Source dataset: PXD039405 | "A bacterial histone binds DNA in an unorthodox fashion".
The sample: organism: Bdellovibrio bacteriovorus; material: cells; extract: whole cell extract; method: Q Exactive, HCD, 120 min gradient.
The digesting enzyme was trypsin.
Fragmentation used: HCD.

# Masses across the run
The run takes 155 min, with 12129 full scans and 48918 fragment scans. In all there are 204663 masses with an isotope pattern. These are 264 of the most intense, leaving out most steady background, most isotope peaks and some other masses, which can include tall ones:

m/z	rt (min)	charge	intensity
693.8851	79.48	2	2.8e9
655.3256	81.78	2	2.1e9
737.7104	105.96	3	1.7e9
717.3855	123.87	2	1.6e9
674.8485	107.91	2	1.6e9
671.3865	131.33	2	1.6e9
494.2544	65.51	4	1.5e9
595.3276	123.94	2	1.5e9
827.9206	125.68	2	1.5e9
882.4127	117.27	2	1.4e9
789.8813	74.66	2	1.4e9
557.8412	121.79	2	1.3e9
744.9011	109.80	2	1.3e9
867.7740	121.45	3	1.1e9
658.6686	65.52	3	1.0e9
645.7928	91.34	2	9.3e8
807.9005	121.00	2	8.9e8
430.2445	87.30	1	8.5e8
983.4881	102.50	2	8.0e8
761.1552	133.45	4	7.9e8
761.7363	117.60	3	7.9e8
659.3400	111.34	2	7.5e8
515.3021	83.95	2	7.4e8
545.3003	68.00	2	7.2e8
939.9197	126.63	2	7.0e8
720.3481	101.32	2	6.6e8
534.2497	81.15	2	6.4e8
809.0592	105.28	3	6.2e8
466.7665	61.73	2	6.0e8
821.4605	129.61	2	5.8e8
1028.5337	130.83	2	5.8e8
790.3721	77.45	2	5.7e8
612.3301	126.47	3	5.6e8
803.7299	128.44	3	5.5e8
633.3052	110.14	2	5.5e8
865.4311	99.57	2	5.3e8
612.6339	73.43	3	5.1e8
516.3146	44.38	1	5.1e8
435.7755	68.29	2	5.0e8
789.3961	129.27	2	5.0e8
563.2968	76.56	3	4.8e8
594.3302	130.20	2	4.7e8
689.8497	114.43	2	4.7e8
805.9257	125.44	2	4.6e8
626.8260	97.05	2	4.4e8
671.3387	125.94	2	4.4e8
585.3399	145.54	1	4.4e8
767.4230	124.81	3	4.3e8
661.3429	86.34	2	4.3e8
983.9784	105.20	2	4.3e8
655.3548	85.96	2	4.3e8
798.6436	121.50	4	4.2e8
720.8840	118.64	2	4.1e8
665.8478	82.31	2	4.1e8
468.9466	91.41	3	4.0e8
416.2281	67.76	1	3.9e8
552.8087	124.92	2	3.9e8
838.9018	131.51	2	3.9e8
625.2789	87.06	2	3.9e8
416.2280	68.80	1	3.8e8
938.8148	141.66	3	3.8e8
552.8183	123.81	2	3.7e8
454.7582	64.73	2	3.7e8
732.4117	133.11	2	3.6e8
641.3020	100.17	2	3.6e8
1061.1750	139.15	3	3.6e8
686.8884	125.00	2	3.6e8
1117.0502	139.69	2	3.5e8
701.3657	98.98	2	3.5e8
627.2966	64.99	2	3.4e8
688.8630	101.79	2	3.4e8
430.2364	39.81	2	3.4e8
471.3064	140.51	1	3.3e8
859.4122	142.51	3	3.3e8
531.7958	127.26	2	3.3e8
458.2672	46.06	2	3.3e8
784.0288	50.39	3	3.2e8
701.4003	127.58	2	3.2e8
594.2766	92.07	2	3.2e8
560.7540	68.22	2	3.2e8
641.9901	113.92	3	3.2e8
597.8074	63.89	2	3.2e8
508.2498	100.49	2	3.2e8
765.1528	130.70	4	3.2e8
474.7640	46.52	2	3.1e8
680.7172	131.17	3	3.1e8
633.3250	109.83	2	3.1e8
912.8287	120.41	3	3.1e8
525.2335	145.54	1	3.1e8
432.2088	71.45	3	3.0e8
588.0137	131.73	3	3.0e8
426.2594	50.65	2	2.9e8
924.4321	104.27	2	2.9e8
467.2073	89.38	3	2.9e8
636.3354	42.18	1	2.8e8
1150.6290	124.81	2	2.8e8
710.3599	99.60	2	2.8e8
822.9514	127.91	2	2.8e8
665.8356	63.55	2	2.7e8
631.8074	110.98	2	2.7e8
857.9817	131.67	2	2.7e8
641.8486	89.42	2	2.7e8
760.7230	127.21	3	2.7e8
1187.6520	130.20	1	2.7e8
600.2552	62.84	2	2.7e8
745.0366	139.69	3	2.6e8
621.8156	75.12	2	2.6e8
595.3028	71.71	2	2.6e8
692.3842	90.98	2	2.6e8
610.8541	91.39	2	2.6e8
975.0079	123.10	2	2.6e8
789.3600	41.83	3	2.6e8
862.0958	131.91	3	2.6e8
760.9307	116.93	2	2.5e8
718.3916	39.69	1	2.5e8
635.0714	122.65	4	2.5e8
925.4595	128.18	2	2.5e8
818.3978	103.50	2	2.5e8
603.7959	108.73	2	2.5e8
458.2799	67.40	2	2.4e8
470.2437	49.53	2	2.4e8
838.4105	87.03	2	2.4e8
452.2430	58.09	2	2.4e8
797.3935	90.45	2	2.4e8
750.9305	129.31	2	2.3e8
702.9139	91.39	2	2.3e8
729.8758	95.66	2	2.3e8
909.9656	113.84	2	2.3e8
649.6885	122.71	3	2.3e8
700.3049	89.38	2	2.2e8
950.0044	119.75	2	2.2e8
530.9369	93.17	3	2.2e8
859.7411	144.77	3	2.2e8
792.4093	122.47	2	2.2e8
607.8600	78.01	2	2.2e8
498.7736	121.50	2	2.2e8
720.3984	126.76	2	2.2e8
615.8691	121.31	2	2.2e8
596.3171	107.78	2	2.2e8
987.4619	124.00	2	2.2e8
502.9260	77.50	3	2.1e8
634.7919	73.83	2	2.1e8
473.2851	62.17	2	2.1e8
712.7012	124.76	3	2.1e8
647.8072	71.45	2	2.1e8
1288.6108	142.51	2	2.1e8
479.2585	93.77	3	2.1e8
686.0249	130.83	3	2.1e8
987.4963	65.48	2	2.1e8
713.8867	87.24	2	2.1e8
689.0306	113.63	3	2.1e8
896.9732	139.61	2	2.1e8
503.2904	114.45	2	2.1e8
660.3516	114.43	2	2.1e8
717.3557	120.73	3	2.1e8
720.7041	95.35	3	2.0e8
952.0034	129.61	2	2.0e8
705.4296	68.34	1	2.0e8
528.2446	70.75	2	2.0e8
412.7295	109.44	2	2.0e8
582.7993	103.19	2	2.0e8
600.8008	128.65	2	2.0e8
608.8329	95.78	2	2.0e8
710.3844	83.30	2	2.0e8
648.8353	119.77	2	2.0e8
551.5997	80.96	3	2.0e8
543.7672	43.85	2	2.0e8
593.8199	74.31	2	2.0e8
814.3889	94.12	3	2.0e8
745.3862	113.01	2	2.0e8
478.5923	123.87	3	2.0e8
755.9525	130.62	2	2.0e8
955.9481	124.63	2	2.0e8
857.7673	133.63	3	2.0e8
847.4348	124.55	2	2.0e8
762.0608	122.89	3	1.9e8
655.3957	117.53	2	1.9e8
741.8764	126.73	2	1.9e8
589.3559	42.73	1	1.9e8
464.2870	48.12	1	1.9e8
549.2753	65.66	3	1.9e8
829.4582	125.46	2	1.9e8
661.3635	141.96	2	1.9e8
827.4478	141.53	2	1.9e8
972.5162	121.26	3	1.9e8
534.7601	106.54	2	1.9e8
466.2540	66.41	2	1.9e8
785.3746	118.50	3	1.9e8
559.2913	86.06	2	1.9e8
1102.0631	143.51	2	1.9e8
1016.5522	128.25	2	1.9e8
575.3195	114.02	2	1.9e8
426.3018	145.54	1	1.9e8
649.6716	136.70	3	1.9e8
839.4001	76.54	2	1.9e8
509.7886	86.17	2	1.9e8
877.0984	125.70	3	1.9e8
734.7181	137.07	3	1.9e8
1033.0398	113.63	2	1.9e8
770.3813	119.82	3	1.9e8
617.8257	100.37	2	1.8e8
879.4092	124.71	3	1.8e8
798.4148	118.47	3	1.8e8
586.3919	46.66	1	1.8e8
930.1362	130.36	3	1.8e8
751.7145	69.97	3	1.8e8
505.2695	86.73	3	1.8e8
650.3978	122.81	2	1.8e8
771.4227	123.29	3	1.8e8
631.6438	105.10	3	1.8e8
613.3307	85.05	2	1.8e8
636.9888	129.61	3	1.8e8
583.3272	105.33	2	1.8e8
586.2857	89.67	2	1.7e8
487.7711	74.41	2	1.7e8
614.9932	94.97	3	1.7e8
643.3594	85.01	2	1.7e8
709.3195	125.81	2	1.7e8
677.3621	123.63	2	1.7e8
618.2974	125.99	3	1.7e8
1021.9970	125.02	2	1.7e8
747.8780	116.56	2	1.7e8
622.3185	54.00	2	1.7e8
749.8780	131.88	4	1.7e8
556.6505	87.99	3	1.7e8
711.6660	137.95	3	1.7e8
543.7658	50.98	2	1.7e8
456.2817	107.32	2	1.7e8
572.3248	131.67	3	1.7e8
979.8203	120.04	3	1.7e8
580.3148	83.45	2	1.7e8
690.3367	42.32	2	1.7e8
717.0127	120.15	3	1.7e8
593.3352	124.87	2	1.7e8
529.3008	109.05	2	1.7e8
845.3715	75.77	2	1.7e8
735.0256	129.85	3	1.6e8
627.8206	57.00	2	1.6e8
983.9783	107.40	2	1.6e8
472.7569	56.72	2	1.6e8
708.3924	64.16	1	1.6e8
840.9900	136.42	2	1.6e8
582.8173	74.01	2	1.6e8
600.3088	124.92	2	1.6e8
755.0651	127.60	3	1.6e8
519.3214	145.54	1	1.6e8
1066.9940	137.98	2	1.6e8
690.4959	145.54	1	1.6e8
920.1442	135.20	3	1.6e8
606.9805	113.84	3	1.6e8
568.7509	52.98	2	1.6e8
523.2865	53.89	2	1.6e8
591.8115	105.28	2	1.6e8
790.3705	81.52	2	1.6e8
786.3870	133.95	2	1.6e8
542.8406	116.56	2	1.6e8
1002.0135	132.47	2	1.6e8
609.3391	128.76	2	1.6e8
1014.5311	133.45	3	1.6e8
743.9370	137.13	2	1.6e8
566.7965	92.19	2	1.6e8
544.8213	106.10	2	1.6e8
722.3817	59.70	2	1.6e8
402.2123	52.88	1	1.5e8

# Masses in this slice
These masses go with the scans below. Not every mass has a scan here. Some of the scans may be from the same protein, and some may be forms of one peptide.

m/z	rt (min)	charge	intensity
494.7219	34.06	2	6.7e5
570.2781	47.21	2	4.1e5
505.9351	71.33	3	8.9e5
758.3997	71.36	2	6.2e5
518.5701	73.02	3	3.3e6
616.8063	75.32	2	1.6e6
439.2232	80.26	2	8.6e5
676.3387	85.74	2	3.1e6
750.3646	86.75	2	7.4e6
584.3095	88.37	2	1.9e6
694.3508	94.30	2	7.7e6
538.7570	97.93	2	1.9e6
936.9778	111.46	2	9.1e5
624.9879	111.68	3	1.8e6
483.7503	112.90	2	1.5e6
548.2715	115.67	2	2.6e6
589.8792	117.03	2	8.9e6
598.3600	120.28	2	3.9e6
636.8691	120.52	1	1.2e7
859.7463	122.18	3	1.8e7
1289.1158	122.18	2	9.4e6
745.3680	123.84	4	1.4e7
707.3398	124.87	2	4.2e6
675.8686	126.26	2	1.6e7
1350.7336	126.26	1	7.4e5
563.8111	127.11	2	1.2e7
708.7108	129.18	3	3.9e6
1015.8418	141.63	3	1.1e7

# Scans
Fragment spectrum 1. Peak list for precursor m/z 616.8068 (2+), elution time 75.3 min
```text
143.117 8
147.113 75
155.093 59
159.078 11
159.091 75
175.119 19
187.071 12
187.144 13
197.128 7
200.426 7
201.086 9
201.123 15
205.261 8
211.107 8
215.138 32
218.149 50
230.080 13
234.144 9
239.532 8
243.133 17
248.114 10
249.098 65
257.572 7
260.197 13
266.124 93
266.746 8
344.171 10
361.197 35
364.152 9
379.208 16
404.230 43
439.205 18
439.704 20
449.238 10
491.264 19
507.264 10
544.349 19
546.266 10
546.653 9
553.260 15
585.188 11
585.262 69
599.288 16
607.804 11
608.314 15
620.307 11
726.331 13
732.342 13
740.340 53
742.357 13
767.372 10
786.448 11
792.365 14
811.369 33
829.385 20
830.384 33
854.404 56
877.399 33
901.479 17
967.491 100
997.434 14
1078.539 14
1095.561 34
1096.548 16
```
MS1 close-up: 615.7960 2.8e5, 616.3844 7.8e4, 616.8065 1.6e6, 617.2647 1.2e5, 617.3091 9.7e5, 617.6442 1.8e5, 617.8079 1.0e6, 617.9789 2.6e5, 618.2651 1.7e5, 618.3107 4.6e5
Fragment matches: 147.113 = y1+; 218.149 = y2+; 404.230 = y3+; 491.264 = y4+; 620.307 = y5+; 767.372 = y6+; 854.404 = y7+; 967.491 = y8+; 1095.561 = y9+; 266.124 = b2+; 379.208 = b3+; 742.357 = b6+; 829.385 = b7+; 201.123 = y2-NH3+; 1078.539 = y9-NH3+; 248.114 = b2-H2O+; 249.098 = b2-NH3+; 361.197 = b3-H2O+; 811.369 = b7-H2O+; 607.804 = precursor-H2O++; 364.152 = int. SFE; 159.091 = imm(W)
Putative peptide: HQISFESWAK, firm
From: 2-succinyl-5-enolpyruvyl-6-hydroxy-3-cyclohexene-1-carboxylate synthase (menD, Q6MHQ6)

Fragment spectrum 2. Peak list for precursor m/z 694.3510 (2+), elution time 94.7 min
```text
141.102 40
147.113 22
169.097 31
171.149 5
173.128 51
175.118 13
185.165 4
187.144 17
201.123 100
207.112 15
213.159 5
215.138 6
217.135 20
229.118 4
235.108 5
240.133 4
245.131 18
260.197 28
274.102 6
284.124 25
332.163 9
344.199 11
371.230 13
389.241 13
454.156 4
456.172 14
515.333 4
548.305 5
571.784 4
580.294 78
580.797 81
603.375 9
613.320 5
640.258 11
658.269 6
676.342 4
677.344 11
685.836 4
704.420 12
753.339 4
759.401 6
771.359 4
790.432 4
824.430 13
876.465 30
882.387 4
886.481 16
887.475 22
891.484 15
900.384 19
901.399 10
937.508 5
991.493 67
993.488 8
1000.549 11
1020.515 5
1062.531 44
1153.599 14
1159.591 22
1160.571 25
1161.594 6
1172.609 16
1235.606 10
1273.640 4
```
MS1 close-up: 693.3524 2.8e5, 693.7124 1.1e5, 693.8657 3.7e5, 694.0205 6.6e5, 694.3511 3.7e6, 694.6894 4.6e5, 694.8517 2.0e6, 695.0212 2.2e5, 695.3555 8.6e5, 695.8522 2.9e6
Fragment matches: 147.113 = y1+; 260.197 = y2+; 389.241 = y3+; 603.375 = y5+; 704.420 = y6+; 876.465 = y8+; 991.493 = y9+; 1062.531 = y10+; 1159.591 = y11+; 580.294 = y11++; 229.118 = b2+; 371.230 = y3-H2O+; 344.199 = y6-NH3++; 571.784 = y11-NH3++; 201.123 = a2+; 685.836 = precursor-NH3++; 141.102 = int. PA-CO; 169.097 = int. PA; 187.144 = int. TI-CO; 215.138 = int. TI; 274.102 = int. GDT; 284.124 = int. PAD; 456.172 = int. PADGD; 580.797 = y11++ isotope
Putative peptide: DIPADGDTTIEIK, firm
From: Uncharacterized protein (Bd3730, Q6MH33)

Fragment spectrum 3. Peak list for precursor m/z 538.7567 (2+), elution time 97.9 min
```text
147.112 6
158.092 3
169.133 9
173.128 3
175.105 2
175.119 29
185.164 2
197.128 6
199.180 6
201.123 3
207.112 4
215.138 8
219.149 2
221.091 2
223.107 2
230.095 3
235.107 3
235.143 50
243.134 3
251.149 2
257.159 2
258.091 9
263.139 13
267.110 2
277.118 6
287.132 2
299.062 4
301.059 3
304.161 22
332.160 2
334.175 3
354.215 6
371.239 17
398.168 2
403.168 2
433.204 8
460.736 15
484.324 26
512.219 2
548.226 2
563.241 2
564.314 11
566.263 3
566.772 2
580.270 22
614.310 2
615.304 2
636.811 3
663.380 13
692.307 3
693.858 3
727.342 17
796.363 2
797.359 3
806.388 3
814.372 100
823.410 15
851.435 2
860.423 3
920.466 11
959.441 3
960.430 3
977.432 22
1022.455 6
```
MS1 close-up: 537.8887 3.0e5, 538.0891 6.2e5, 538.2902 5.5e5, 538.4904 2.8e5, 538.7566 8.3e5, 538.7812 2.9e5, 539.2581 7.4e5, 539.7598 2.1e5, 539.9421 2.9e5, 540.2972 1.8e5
Fragment matches: 175.119 = y1+; 304.161 = y2+; 433.204 = y3+; 580.270 = y4+; 727.342 = y5+; 814.372 = y6+; 977.432 = y7+; 263.139 = b2+; 158.092 = y1-NH3+; 287.132 = y2-NH3+; 563.241 = y4-NH3+; 796.363 = y6-H2O+; 332.160 = b3-H2O+; 235.143 = a2+; 207.112 = int. SF-CO; 235.107 = int. SF; 277.118 = int. FE; 398.168 = int. YSF
Putative peptide: VYSFFEER, firm
From: 2-succinyl-5-enolpyruvyl-6-hydroxy-3-cyclohexene-1-carboxylate synthase (menD, Q6MHQ6)

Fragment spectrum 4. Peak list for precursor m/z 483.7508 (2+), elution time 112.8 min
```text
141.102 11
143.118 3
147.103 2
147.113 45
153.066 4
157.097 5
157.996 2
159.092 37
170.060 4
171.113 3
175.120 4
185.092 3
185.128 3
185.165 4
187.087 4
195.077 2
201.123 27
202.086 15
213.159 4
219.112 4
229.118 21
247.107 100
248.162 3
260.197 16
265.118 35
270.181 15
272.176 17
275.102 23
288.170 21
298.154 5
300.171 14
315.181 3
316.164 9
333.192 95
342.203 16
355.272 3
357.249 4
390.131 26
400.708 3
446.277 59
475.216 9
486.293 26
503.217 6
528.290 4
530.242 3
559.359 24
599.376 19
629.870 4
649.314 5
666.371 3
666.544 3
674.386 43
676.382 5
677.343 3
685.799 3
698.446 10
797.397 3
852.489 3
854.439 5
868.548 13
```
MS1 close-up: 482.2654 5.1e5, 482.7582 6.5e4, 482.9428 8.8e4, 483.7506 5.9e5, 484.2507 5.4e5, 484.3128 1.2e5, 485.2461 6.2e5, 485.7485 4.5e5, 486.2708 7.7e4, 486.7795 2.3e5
Fragment matches: 147.113 = y1+; 333.192 = y2+; 446.277 = y3+; 559.359 = y4+; 674.386 = y5+; 315.181 = y2-H2O+; 316.164 = y2-NH3+; 275.102 = b2-H2O+; 390.131 = b3-H2O+; 503.217 = b4-H2O+; 265.118 = a2+; 201.123 = int. DL-CO; 229.118 = int. DL; 272.176 = int. LW-CO; 300.171 = int. LW; 342.203 = int. DLL; 159.092 = imm(W)
Putative peptide: EYDLLWK, good
From: 2-succinyl-5-enolpyruvyl-6-hydroxy-3-cyclohexene-1-carboxylate synthase (menD, Q6MHQ6)

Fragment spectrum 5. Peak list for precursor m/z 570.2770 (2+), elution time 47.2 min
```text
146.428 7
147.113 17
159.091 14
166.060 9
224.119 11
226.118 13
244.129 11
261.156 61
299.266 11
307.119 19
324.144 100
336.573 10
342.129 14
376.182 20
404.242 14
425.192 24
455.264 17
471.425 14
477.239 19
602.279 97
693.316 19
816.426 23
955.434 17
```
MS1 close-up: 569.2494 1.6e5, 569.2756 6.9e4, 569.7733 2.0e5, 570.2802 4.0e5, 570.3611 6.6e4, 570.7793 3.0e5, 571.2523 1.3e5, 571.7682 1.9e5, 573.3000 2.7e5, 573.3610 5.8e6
Fragment matches: 147.113 = y1+; 261.156 = y2+; 376.182 = y3+; 602.279 = y5+; 477.239 = y8++; 324.144 = b2+; 425.192 = b3+; 244.129 = y2-NH3+; 342.129 = int. PED; 159.091 = imm(W)
Putative peptide: WHTIPEDNK, firm
From: 2-succinyl-5-enolpyruvyl-6-hydroxy-3-cyclohexene-1-carboxylate synthase (menD, Q6MHQ6)

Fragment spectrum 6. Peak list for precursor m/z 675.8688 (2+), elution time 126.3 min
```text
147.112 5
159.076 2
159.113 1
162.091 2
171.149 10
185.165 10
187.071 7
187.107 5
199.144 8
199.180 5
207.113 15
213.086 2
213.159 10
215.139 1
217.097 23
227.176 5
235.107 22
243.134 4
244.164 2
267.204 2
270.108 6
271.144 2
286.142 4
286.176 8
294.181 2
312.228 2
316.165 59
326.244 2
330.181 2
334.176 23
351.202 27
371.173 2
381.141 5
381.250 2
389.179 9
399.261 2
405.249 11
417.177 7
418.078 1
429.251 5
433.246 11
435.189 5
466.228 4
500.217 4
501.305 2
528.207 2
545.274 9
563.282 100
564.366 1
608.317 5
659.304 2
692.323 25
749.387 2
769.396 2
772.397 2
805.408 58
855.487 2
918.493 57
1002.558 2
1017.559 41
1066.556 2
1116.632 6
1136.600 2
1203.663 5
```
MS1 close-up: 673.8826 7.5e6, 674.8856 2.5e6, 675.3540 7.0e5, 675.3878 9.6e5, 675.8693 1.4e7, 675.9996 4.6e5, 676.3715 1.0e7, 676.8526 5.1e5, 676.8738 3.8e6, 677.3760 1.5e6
Fragment matches: 147.112 = y1+; 294.181 = y2+; 351.202 = y3+; 466.228 = y4+; 563.282 = y5+; 692.323 = y6+; 805.408 = y7+; 918.493 = y8+; 1017.559 = y9+; 1116.632 = y10+; 1203.663 = y11+; 235.107 = b2+; 334.176 = b3+; 433.246 = b4+; 545.274 = y5-H2O+; 217.097 = b2-H2O+; 316.165 = b3-H2O+; 207.113 = a2+; 405.249 = a4+; 159.113 = int. SV-CO; 171.149 = int. VV-CO; 185.165 = int. VI-CO; 187.107 = int. SV; 199.144 = int. VV; 199.180 = int. IL-CO; 213.086 = int. PD; 213.159 = int. VI; 215.139 = int. LE-CO; 227.176 = int. IL; 243.134 = int. LE; 270.108 = int. PDG; 286.176 = int. SVV; 312.228 = int. VVI; 326.244 = int. VIL; 399.261 = int. SVVI; 417.177 = int. PDGF
Putative peptide: FSVVILEPDGFK, firm
From: Thiol:disulfide interchange protein (dsbD, Q6MIB0)

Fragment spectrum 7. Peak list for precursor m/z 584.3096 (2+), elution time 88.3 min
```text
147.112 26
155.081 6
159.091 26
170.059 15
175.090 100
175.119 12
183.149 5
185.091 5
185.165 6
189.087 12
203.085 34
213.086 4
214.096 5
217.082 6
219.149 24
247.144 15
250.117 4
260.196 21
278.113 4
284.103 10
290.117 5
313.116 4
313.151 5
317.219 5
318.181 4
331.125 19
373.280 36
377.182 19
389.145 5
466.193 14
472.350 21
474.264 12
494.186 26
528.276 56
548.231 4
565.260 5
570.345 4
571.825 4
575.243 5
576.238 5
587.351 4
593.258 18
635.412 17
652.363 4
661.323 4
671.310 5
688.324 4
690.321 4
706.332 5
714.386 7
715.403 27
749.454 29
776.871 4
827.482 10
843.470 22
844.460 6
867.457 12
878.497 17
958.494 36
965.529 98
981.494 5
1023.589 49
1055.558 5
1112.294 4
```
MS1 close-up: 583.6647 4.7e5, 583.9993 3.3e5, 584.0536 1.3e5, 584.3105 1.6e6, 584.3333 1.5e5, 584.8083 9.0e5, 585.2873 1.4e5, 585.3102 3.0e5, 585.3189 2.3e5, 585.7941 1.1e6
Fragment matches: 147.112 = y1+; 260.196 = y2+; 373.280 = y3+; 472.350 = y4+; 635.412 = y5+; 749.454 = y6+; 878.497 = y7+; 965.529 = y8+; 203.085 = b2+; 290.117 = b3+; 474.264 = y8-H2O++; 175.090 = a2+; 189.087 = int. SE-CO; 217.082 = int. SE; 250.117 = int. NY-CO; 278.113 = int. NY; 313.116 = int. SEN-H2O; 331.125 = int. SEN; 377.182 = int. NYV; 494.186 = int. SENY
Putative peptide: AMSENYVLLK, firm
From: Thiol:disulfide interchange protein (dsbD, Q6MIB0)
Likely also present: WNGGTSFTLGK, charge 2, m/z 584.29; its peaks: 317.219 = y3+; 652.363 = y6+; 867.457 = y9+; 981.494 = y10+

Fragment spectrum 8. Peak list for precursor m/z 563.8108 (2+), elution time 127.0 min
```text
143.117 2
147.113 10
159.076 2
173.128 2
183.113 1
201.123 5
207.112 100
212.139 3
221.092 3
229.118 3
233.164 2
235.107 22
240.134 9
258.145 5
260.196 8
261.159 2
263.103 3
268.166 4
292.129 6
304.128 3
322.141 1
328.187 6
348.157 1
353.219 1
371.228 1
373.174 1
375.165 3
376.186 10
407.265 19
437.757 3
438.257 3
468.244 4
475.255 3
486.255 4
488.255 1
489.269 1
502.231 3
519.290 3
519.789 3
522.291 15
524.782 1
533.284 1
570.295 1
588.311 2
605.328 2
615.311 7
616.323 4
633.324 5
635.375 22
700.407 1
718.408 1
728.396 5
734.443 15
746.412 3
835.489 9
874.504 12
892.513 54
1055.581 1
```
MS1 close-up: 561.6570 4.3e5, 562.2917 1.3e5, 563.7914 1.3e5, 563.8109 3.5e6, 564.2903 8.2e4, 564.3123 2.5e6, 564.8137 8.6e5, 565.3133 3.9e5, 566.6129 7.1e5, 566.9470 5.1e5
Fragment matches: 147.113 = y1+; 260.196 = y2+; 407.265 = y3+; 522.291 = y4+; 635.375 = y5+; 734.443 = y6+; 835.489 = y7+; 892.513 = y8+; 1055.581 = y9+; 235.107 = b2+; 292.129 = b3+; 605.328 = b6+; 874.504 = y8-H2O+; 437.757 = y8-H2O++; 519.290 = y9-H2O++; 375.165 = b4-H2O+; 207.112 = a2+; 159.076 = int. GT; 173.128 = int. TV-CO; 183.113 = int. TV-H2O; 201.123 = int. TV; 221.092 = int. YG; 229.118 = int. LD; 233.164 = int. FL-CO; 240.134 = int. GTV-H2O; 258.145 = int. GTV; 261.159 = int. FL; 263.103 = int. DF; 304.128 = int. YGT-H2O; 322.141 = int. YGT; 328.187 = int. VLD; 371.228 = int. GTVL; 376.186 = int. LDF; 475.255 = int. VLDF; 489.269 = int. LDFL; 438.257 = y8-H2O++ isotope; 519.789 = y9-H2O++ isotope
Putative peptide: AYGTVLDFLK, firm
From: 2-succinyl-5-enolpyruvyl-6-hydroxy-3-cyclohexene-1-carboxylate synthase (menD, Q6MHQ6)

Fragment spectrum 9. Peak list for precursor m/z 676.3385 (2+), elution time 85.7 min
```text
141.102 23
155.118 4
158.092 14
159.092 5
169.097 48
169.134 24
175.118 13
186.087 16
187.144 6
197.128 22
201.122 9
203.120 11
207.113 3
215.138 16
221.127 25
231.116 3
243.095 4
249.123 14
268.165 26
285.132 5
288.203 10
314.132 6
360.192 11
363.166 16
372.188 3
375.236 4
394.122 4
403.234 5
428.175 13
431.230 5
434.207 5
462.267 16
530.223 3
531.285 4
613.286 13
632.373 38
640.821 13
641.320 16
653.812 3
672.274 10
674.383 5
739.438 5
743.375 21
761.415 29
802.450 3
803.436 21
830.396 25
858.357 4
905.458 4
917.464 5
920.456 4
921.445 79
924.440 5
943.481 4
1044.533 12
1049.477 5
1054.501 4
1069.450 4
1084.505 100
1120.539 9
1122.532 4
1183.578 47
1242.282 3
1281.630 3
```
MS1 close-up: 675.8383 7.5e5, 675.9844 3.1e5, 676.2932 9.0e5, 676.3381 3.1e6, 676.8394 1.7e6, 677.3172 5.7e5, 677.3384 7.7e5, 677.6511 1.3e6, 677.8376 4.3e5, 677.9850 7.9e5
Fragment matches: 175.118 = y1+; 288.203 = y2+; 375.236 = y3+; 462.267 = y4+; 632.373 = y6+; 761.415 = y7+; 921.445 = y8+; 1084.505 = y9+; 1183.578 = y10+; 640.821 = y11++; 169.097 = b2+; 268.165 = b3+; 431.230 = b4+; 158.092 = y1-NH3+; 141.102 = a2+; 403.234 = a4+; 169.134 = int. PV-CO; 197.128 = int. PV; 201.122 = int. IS; 360.192 = int. PVY; 641.320 = y11++ isotope
Putative peptide: APVYC[Carbamidomethyl]EGISSLR, firm
From: 2-succinyl-5-enolpyruvyl-6-hydroxy-3-cyclohexene-1-carboxylate synthase (menD, Q6MHQ6)
Likely also present: FHDGSQWQTISPDNEIR, charge 3, m/z 677.32; its peaks: 285.132 = b2+; 531.285 = y4+; 672.274 = b6+; 830.396 = y7+; 858.357 = b7+; 943.481 = y8+; 1044.533 = y9+

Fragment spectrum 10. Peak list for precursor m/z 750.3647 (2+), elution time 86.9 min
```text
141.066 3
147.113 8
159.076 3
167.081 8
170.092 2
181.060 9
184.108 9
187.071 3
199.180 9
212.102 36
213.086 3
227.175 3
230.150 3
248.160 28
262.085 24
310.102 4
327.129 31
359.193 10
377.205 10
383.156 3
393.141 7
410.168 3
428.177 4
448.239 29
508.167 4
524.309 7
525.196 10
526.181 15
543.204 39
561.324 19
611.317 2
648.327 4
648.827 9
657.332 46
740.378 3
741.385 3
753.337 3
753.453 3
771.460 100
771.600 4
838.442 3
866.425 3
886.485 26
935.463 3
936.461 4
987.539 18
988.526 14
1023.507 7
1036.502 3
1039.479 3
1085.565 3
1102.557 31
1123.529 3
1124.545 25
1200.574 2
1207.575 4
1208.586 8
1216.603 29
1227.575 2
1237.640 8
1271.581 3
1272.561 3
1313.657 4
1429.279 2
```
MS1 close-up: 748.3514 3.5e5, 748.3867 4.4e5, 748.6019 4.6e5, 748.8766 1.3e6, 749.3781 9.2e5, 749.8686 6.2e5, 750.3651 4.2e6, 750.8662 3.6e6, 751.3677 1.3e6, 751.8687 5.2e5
Fragment matches: 147.113 = y1+; 248.160 = y2+; 377.205 = y3+; 448.239 = y4+; 561.324 = y5+; 771.460 = y7+; 886.485 = y8+; 987.539 = y9+; 1102.557 = y10+; 1216.603 = y11+; 1313.657 = y12+; 657.332 = y12++; 187.071 = b2+; 1123.529 = b11+; 230.150 = y2-H2O+; 359.193 = y3-H2O+; 753.453 = y7-H2O+; 648.327 = y12-H2O++; 159.076 = a2+; 184.108 = int. PN-CO; 199.180 = int. LL-CO; 212.102 = int. PN; 213.086 = int. DP; 227.175 = int. LL; 327.129 = int. DPN; 428.177 = int. PNDT; 524.309 = int. PLLAE; 543.204 = int. PNDTD
Putative peptide: ADPNDTDPLLAETK, firm
From: Thiol:disulfide interchange protein (dsbD, Q6MIB0)

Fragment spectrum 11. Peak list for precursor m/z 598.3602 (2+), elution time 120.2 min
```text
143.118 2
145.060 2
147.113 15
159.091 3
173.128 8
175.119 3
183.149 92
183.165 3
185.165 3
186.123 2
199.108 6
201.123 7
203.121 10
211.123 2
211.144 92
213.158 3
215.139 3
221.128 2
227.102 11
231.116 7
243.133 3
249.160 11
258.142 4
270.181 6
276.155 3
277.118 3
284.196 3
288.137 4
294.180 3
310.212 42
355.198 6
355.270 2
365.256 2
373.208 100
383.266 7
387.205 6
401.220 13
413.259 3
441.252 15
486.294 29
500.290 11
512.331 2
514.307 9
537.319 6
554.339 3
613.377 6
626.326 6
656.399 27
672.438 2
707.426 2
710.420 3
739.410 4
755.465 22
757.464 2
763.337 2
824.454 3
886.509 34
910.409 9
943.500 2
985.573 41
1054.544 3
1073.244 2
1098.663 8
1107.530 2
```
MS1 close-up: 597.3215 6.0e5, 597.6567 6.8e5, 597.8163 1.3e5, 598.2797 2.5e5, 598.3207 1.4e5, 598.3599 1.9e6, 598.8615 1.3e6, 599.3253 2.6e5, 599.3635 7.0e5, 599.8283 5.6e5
Fragment matches: 147.113 = y1+; 276.155 = y2+; 373.208 = y3+; 486.294 = y4+; 656.399 = y6+; 755.465 = y7+; 886.509 = y8+; 985.573 = y9+; 1098.663 = y10+; 211.144 = b2+; 310.212 = b3+; 441.252 = b4+; 710.420 = b7+; 258.142 = y2-H2O+; 355.198 = y3-H2O+; 183.149 = a2+; 413.259 = a4+; 185.165 = int. LV-CO; 199.108 = int. PE-CO; 203.121 = int. VM-CO; 213.158 = int. LV; 227.102 = int. PE; 231.116 = int. VM; 270.181 = int. VGI; 284.196 = int. GIL; 288.137 = int. MVG; 383.266 = int. VGIL; 387.205 = int. VMVG; 401.220 = int. MVGI
Putative peptide: PLVMVGILPEK, firm
From: 2-succinyl-5-enolpyruvyl-6-hydroxy-3-cyclohexene-1-carboxylate synthase (menD, Q6MHQ6)

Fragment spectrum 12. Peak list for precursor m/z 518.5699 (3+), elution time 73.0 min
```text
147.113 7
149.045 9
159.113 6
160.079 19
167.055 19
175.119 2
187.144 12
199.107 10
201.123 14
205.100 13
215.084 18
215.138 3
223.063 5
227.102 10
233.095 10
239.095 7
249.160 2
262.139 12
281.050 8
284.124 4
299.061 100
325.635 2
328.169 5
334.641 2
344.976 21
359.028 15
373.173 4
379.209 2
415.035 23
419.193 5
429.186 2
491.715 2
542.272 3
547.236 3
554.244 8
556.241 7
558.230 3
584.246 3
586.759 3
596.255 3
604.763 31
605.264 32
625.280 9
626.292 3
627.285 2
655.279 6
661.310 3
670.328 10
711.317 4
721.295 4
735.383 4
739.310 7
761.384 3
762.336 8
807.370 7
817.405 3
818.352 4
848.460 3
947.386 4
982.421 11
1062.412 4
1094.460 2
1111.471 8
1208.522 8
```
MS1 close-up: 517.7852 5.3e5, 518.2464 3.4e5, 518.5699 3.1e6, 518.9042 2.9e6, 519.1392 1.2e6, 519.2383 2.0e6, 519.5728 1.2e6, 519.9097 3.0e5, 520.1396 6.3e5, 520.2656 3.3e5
Fragment matches: 147.113 = y1+; 262.139 = y2+; 554.244 = y4+; 625.280 = y5+; 762.336 = y6+; 982.421 = y8+; 491.715 = y8++; 1111.471 = y9+; 556.241 = y9++; 1208.522 = y10+; 604.763 = y10++; 661.310 = y11++; 233.095 = b2+; 373.173 = y3-H2O+; 547.236 = y9-H2O++; 596.255 = y10-NH3++; 215.084 = b2-H2O+; 328.169 = b3-H2O+; 205.100 = a2+; 284.124 = int. PEG; 429.186 = int. GYHA; 584.246 = int. PEGYH; 655.279 = int. PEGYHA; 605.264 = y10++ isotope
Putative peptide: MTLPEGYHAYEDK, firm
From: Thiol:disulfide interchange protein (dsbD, Q6MIB0)

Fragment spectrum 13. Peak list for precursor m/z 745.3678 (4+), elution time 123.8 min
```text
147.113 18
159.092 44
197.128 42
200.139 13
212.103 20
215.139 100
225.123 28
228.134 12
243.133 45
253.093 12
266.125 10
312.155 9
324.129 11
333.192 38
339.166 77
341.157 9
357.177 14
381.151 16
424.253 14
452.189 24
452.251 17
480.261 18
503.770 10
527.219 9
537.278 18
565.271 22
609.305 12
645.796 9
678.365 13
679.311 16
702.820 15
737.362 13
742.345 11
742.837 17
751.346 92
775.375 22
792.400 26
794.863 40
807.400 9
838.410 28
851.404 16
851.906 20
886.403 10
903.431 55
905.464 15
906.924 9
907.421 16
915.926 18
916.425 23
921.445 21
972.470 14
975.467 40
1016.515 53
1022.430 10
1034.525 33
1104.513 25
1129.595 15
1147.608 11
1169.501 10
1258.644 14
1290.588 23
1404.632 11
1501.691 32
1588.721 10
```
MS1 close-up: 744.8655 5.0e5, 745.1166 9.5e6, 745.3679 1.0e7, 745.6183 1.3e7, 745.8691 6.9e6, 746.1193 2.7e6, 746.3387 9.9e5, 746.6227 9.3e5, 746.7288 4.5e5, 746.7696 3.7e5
Fragment matches: 147.113 = y1+; 333.192 = y2+; 480.261 = y3+; 609.305 = y4+; 737.362 = y5+; 838.410 = y6+; 975.467 = y7+; 1104.513 = y8+; 1290.588 = y9+; 645.796 = y9++; 1404.632 = y10+; 702.820 = y10++; 1501.691 = y11+; 751.346 = y11++; 1588.721 = y12+; 794.863 = y12++; 851.404 = y13++; 915.926 = y14++; 972.470 = y15++; 243.133 = b2+; 357.177 = b3+; 921.445 = b8+; 1034.525 = b9+; 1147.608 = b10+; 742.345 = y11-H2O++; 742.837 = y11-NH3++; 906.924 = y14-H2O++; 907.421 = y14-NH3++; 225.123 = b2-H2O+; 339.166 = b3-H2O+; 452.251 = b4-H2O+; 775.375 = b7-H2O+; 903.431 = b8-H2O+; 1016.515 = b9-H2O+; 1129.595 = b10-H2O+; 1258.644 = b11-H2O+; 215.139 = a2+; 200.139 = int. LN-CO; 212.103 = int. PN; 228.134 = int. LN; 253.093 = int. DH; 266.125 = int. HQ; 324.129 = int. ADH; 381.151 = int. DHQ; 452.189 = int. ADHQ; 159.092 = imm(W); 851.906 = y13++ isotope; 916.425 = y14++ isotope
Putative peptide: ELNLADHQIIELSPNWEHTQEFWK via the M+1 peak, firm
From: 2-succinyl-5-enolpyruvyl-6-hydroxy-3-cyclohexene-1-carboxylate synthase (menD, Q6MHQ6)

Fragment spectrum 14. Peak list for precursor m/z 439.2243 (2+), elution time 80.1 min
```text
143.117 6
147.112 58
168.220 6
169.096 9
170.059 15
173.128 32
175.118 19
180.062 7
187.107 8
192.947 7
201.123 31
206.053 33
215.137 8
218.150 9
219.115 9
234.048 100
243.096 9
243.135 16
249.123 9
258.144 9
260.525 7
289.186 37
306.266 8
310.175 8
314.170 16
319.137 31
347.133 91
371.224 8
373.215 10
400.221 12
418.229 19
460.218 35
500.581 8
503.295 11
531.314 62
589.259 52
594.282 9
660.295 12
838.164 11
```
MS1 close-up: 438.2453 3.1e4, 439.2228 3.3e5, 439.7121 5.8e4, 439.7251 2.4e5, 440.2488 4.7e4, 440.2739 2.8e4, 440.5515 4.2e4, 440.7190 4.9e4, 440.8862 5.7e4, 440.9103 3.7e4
Fragment matches: 147.112 = y1+; 218.150 = y2+; 289.186 = y3+; 531.314 = y5+; 347.133 = b3+; 589.259 = b5+; 660.295 = b6+; 201.123 = y2-NH3+; 319.137 = a3+; 215.137 = int. EL-CO; 243.135 = int. EL; 314.170 = int. ELA
Putative peptide: TNMELAAK, tentative; TNMLEAAK, speculative
From: 2-succinyl-5-enolpyruvyl-6-hydroxy-3-cyclohexene-1-carboxylate synthase (menD, Q6MHQ6), if the peptide is right

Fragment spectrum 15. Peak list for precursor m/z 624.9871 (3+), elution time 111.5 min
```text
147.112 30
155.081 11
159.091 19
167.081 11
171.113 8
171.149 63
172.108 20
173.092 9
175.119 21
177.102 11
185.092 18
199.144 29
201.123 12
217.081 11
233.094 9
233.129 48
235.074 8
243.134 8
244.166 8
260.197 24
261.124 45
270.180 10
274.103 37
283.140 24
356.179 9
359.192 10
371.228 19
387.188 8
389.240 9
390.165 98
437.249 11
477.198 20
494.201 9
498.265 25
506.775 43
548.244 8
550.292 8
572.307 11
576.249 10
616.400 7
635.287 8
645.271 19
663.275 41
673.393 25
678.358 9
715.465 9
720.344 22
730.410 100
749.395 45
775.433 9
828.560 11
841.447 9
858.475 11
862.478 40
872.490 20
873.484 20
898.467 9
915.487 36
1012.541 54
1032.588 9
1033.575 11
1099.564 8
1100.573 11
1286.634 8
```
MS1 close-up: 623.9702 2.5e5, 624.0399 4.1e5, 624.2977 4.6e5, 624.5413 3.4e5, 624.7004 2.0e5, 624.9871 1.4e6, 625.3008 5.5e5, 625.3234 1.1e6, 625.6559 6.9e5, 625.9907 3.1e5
Fragment matches: 147.112 = y1+; 260.197 = y2+; 389.240 = y3+; 673.393 = y6+; 730.410 = y7+; 858.475 = y8+; 915.487 = y9+; 1012.541 = y10+; 506.775 = y10++; 1099.564 = y11+; 550.292 = y11++; 199.144 = b2+; 371.228 = y3-H2O+; 841.447 = y8-NH3+; 898.467 = y9-NH3+; 498.265 = y10-NH3++; 171.149 = a2+; 283.140 = int. PGQ; 390.165 = int. PYE; 576.249 = int. PYEW; 663.275 = int. PYEWS; 159.091 = imm(W)
Putative peptide: VVPYEWSPGQGGNIEIK, firm
From: Thiol:disulfide interchange protein (dsbD, Q6MIB0)

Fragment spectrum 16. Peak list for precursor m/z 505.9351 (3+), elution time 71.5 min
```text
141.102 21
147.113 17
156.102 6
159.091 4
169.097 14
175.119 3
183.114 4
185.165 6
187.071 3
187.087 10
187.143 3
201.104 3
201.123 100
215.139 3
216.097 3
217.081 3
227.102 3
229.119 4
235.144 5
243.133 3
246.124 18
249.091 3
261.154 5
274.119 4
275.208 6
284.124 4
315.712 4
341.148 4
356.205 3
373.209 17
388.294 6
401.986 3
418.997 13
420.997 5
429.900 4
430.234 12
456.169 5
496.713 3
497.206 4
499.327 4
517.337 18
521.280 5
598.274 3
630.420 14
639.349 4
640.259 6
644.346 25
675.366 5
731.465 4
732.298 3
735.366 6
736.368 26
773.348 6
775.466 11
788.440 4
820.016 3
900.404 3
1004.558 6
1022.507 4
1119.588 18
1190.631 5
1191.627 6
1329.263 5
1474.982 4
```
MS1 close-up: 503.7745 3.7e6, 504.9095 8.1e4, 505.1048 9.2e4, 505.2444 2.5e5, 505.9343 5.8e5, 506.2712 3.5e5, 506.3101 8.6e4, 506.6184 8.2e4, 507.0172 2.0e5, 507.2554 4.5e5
Relative to scan 2, this peptide measures about 128.10 Da heavier. Recurring here: that scan's b2+ and y1+. Shifted by that mass: scan 2's y2+ to 388.294 (y3+ here), y3+ to 517.337 (y4+ here), y5+ to 731.465 (y6+ here), y8+ to 1004.558 (y9+ here), y9+ to 1119.588 (y10+ here).
Fragment matches: 147.113 = y1+; 275.208 = y2+; 388.294 = y3+; 517.337 = y4+; 630.420 = y5+; 315.712 = y5++; 731.465 = y6+; 1004.558 = y9+; 1119.588 = y10+; 1190.631 = y11+; 644.346 = y12++; 429.900 = y12+++; 229.119 = b2+; 499.327 = y4-H2O+; 201.123 = a2+; 141.102 = int. PA-CO; 169.097 = int. PA; 187.071 = int. AD; 187.143 = int. TI-CO; 215.139 = int. TI; 217.081 = int. DT; 243.133 = int. IE; 284.124 = int. PAD; 341.148 = int. PADG; 1191.627 = y11+ isotope
Putative peptide: DIPADGDTTIEIKK, firm
From: Uncharacterized protein (Bd3730, Q6MH33)

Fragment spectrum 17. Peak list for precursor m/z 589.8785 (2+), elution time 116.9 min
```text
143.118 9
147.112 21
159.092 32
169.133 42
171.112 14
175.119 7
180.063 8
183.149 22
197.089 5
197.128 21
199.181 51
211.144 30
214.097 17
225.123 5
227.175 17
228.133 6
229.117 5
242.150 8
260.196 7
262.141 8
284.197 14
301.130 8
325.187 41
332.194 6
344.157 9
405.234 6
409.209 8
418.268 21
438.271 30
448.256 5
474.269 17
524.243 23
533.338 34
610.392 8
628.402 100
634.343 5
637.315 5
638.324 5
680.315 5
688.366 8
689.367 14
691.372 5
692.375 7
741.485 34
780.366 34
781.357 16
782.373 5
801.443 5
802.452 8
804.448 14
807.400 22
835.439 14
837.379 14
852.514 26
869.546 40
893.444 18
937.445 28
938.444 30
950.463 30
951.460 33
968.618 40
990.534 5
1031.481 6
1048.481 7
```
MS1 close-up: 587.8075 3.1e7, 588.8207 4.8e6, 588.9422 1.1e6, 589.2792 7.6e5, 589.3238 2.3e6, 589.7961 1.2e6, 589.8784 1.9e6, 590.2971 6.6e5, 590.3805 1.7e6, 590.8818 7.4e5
Fragment matches: 147.112 = y1+; 260.196 = y2+; 418.268 = y4+; 628.402 = y6+; 741.485 = y7+; 869.546 = y8+; 968.618 = y9+; 533.338 = y10++; 211.144 = b2+; 438.271 = b4+; 610.392 = y6-H2O+; 852.514 = y8-NH3+; 183.149 = a2+; 325.187 = int. PVQ
Putative peptide: LPVQIPLGTLK, firm
From: 2-succinyl-5-enolpyruvyl-6-hydroxy-3-cyclohexene-1-carboxylate synthase (menD, Q6MHQ6)

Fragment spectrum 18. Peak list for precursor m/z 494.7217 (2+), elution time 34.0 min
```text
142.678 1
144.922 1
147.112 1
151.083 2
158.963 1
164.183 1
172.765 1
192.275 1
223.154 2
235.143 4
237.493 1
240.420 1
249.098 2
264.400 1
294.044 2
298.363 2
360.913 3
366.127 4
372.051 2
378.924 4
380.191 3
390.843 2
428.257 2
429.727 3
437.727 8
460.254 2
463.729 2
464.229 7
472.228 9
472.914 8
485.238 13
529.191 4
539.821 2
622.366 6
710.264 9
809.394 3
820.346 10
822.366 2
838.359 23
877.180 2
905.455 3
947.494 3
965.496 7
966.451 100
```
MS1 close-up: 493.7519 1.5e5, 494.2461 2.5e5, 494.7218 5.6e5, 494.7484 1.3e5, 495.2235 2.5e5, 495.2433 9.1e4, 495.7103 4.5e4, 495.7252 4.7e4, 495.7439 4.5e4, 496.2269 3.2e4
Fragment matches: none made
Putative peptide: unknown

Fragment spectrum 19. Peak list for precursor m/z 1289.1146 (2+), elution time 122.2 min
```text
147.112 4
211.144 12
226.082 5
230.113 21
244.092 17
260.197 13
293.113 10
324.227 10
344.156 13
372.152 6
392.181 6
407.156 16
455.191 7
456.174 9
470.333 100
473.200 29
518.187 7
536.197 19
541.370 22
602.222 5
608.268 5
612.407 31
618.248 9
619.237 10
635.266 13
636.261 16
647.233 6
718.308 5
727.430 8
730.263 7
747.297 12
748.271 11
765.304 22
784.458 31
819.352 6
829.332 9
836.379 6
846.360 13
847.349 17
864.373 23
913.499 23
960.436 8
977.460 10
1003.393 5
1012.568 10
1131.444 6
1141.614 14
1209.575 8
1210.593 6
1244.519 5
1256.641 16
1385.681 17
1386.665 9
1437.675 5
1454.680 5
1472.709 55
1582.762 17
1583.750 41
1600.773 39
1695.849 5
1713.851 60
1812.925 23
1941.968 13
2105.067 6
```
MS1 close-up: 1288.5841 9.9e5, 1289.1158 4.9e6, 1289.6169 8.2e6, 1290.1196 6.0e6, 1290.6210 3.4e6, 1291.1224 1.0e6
Fragment matches: 147.112 = y1+; 260.197 = y2+; 470.333 = y4+; 541.370 = y5+; 612.407 = y6+; 727.430 = y7+; 784.458 = y8+; 913.499 = y9+; 1012.568 = y10+; 1141.614 = y11+; 1256.641 = y12+; 1385.681 = y13+; 1472.709 = y14+; 1600.773 = y15+; 1713.851 = y16+; 1812.925 = y17+; 1941.968 = y18+; 230.113 = b2+; 344.156 = b3+; 473.200 = b4+; 636.261 = b5+; 765.304 = b6+; 864.373 = b7+; 977.460 = b8+; 1582.762 = y15-H2O+; 1583.750 = y15-NH3+; 1695.849 = y16-H2O+; 455.191 = b4-H2O+; 456.174 = b4-NH3+; 618.248 = b5-H2O+; 619.237 = b5-NH3+; 747.297 = b6-H2O+; 748.271 = b6-NH3+; 846.360 = b7-H2O+; 847.349 = b7-NH3+; 960.436 = b8-NH3+; 608.268 = a5+; 836.379 = a7+; 211.144 = int. PL; 226.082 = int. NE-H2O; 244.092 = int. NE; 293.113 = int. EY; 324.227 = int. PLL; 372.152 = int. QNE; 392.181 = int. YEV; 407.156 = int. NEY; 536.197 = int. NEYE
Putative peptide: TQNEYEVIQSEDEVEGDAAPLLK, firm
From: Uncharacterized protein (Bd3730, Q6MH33)

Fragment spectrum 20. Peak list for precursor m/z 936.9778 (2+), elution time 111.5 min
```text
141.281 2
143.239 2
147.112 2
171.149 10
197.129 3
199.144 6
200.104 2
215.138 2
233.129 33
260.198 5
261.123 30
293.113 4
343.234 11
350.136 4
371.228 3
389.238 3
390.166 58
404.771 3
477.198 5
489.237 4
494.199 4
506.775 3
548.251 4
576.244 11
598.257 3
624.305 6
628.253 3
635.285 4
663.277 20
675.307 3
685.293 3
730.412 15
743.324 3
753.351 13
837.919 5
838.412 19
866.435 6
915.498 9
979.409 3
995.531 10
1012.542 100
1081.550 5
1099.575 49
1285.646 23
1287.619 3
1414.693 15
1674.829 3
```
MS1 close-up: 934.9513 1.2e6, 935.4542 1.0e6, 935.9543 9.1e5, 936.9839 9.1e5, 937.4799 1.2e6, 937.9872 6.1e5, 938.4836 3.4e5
The same neutral mass as scan 15, in a different charge state and at about the same time. Shared peaks include that scan's y1+, y2+, y3+, y7+, y9+, y10+, y10++ and y11+.
Fragment matches: 147.112 = y1+; 260.198 = y2+; 389.238 = y3+; 730.412 = y7+; 915.498 = y9+; 1012.542 = y10+; 506.775 = y10++; 1099.575 = y11+; 1285.646 = y12+; 1414.693 = y13+; 1674.829 = y15+; 837.919 = y15++; 199.144 = b2+; 371.228 = y3-H2O+; 995.531 = y10-NH3+; 1081.550 = y11-H2O+; 171.149 = a2+; 197.129 = int. VP; 233.129 = int. PY-CO; 261.123 = int. PY; 293.113 = int. YE; 390.166 = int. PYE; 489.237 = int. VPYE; 576.244 = int. PYEW; 663.277 = int. PYEWS
Putative peptide: VVPYEWSPGQGGNIEIK, firm
From: Thiol:disulfide interchange protein (dsbD, Q6MIB0)

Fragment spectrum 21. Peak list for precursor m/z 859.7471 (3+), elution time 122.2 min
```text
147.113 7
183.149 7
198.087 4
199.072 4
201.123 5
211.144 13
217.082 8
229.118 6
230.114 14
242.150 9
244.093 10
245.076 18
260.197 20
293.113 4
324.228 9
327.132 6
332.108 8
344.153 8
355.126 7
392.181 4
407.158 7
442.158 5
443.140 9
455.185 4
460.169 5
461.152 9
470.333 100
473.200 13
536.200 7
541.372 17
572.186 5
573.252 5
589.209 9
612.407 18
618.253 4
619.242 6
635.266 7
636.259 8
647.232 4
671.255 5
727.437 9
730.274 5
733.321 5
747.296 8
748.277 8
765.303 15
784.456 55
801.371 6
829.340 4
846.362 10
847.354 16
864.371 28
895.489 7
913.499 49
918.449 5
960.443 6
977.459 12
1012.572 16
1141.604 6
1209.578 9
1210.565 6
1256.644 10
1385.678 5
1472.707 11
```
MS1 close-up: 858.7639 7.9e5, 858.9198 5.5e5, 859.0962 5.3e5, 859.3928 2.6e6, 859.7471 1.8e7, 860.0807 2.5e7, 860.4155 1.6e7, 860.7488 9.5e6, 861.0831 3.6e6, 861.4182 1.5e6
The same neutral mass as scan 19, at another charge and at about the same time. The peaks in common include scan 19's y7+, y8+, y9+, y10+, y11+, y12+, y13+ and y14+.
Fragment matches: 147.113 = y1+; 260.197 = y2+; 470.333 = y4+; 541.372 = y5+; 612.407 = y6+; 727.437 = y7+; 784.456 = y8+; 913.499 = y9+; 1012.572 = y10+; 1141.604 = y11+; 1256.644 = y12+; 1385.678 = y13+; 1472.707 = y14+; 230.114 = b2+; 344.153 = b3+; 473.200 = b4+; 636.259 = b5+; 765.303 = b6+; 864.371 = b7+; 977.459 = b8+; 895.489 = y9-H2O+; 327.132 = b3-NH3+; 455.185 = b4-H2O+; 618.253 = b5-H2O+; 619.242 = b5-NH3+; 747.296 = b6-H2O+; 748.277 = b6-NH3+; 846.362 = b7-H2O+; 847.354 = b7-NH3+; 960.443 = b8-NH3+; 183.149 = int. PL-CO; 199.072 = int. SE-H2O; 201.123 = int. EV-CO; 211.144 = int. PL; 217.082 = int. SE; 229.118 = int. EV; 242.150 = int. IQ; 244.093 = int. NE; 245.076 = int. ED; 293.113 = int. EY; 324.228 = int. PLL; 332.108 = int. SED; 392.181 = int. YEV; 407.158 = int. NEY; 460.169 = int. QSED; 461.152 = int. SEDE; 536.200 = int. NEYE
Putative peptide: TQNEYEVIQSEDEVEGDAAPLLK, firm
From: Uncharacterized protein (Bd3730, Q6MH33)

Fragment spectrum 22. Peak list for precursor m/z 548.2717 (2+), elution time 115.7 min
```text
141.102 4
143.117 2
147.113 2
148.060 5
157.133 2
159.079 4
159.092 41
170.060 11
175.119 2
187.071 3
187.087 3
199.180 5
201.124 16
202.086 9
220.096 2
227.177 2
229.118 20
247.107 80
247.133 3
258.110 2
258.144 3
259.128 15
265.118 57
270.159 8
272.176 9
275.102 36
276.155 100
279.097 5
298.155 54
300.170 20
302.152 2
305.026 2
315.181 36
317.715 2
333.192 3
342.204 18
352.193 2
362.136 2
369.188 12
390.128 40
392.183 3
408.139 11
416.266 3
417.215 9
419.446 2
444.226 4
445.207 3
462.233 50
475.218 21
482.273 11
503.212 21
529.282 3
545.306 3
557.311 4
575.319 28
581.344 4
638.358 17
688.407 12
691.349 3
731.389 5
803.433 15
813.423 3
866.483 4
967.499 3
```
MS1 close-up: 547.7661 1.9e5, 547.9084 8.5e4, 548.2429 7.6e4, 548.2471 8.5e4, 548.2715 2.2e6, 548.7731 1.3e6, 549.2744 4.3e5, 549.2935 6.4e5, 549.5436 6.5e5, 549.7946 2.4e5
Relative to scan 4, the neutral mass is about 129.04 Da heavier. Shifted by that mass: scan 4's y1+ to 276.155 (y2+ here), y2+ to 462.233 (y3+ here), y3+ to 575.319 (y4+ here), y4+ to 688.407 (y5+ here), y5+ to 803.433 (y6+ here).
Fragment matches: 148.060 = y1+; 276.155 = y2+; 462.233 = y3+; 575.319 = y4+; 688.407 = y5+; 803.433 = y6+; 408.139 = b3+; 258.144 = y2-H2O+; 259.128 = y2-NH3+; 444.226 = y3-H2O+; 445.207 = y3-NH3+; 557.311 = y4-H2O+; 275.102 = b2-H2O+; 390.128 = b3-H2O+; 503.212 = b4-H2O+; 265.118 = a2+; 199.180 = int. LL-CO; 201.124 = int. DL-CO; 227.177 = int. LL; 229.118 = int. DL; 272.176 = int. LW-CO; 279.097 = int. YD; 300.170 = int. LW; 315.181 = int. WK; 342.204 = int. DLL; 392.183 = int. YDL; 159.092 = imm(W)
Putative peptide: EYDLLWKE, firm
From: 2-succinyl-5-enolpyruvyl-6-hydroxy-3-cyclohexene-1-carboxylate synthase (menD, Q6MHQ6)

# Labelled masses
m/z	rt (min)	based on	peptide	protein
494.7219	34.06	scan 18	unknown	-
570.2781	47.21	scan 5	WHTIPEDNK	menD
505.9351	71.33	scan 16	DIPADGDTTIEIKK	Uncharacterized protein (Q6MH33)
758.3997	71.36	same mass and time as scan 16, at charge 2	DIPADGDTTIEIKK	Uncharacterized protein (Q6MH33)
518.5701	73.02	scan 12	MTLPEGYHAYEDK	dsbD
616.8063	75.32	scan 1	HQISFESWAK	menD
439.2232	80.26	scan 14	TNMELAAK (only a guess)	menD, if the peptide is right
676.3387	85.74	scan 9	APVYC[Carbamidomethyl]EGISSLR	menD
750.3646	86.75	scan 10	ADPNDTDPLLAETK	dsbD
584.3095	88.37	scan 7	AMSENYVLLK	dsbD
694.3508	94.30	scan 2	DIPADGDTTIEIK	Uncharacterized protein (Q6MH33)
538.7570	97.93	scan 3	VYSFFEER	menD
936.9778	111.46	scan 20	VVPYEWSPGQGGNIEIK	dsbD
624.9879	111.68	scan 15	VVPYEWSPGQGGNIEIK	dsbD
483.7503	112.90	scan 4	EYDLLWK	menD
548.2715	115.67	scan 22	EYDLLWKE	menD
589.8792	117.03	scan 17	LPVQIPLGTLK	menD
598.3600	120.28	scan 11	PLVMVGILPEK	menD
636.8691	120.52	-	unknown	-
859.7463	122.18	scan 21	TQNEYEVIQSEDEVEGDAAPLLK	Uncharacterized protein (Q6MH33)
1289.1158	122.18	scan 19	TQNEYEVIQSEDEVEGDAAPLLK	Uncharacterized protein (Q6MH33)
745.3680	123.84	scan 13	ELNLADHQIIELSPNWEHTQEFWK via the M+1 peak	menD
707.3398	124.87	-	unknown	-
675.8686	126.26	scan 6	FSVVILEPDGFK	dsbD
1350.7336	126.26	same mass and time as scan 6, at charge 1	FSVVILEPDGFK	dsbD
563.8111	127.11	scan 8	AYGTVLDFLK	menD
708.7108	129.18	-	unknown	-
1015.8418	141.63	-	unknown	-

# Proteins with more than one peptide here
- Scans 1, 3, 4, 5, 8, 9, 11, 13, 17 and 22: 10 peptides of 2-succinyl-5-enolpyruvyl-6-hydroxy-3-cyclohexene-1-carboxylate synthase (menD, Q6MHQ6). These scans cover residues 45-52, 179-189, 200-220, 224-235, 468-477 and 486-526 of its 526 residues. Scan 14 may belong here too.
- Scans 2, 16, 19 and 21: 3 peptides of Uncharacterized protein (Bd3730, Q6MH33). These scans cover residues 46-59 and 63-85 of its 143 residues.
- Scans 6, 7, 10, 12, 15 and 20: 5 peptides of Thiol:disulfide interchange protein (dsbD, Q6MIB0). These scans cover residues 77-132 and 586-595 of its 653 residues.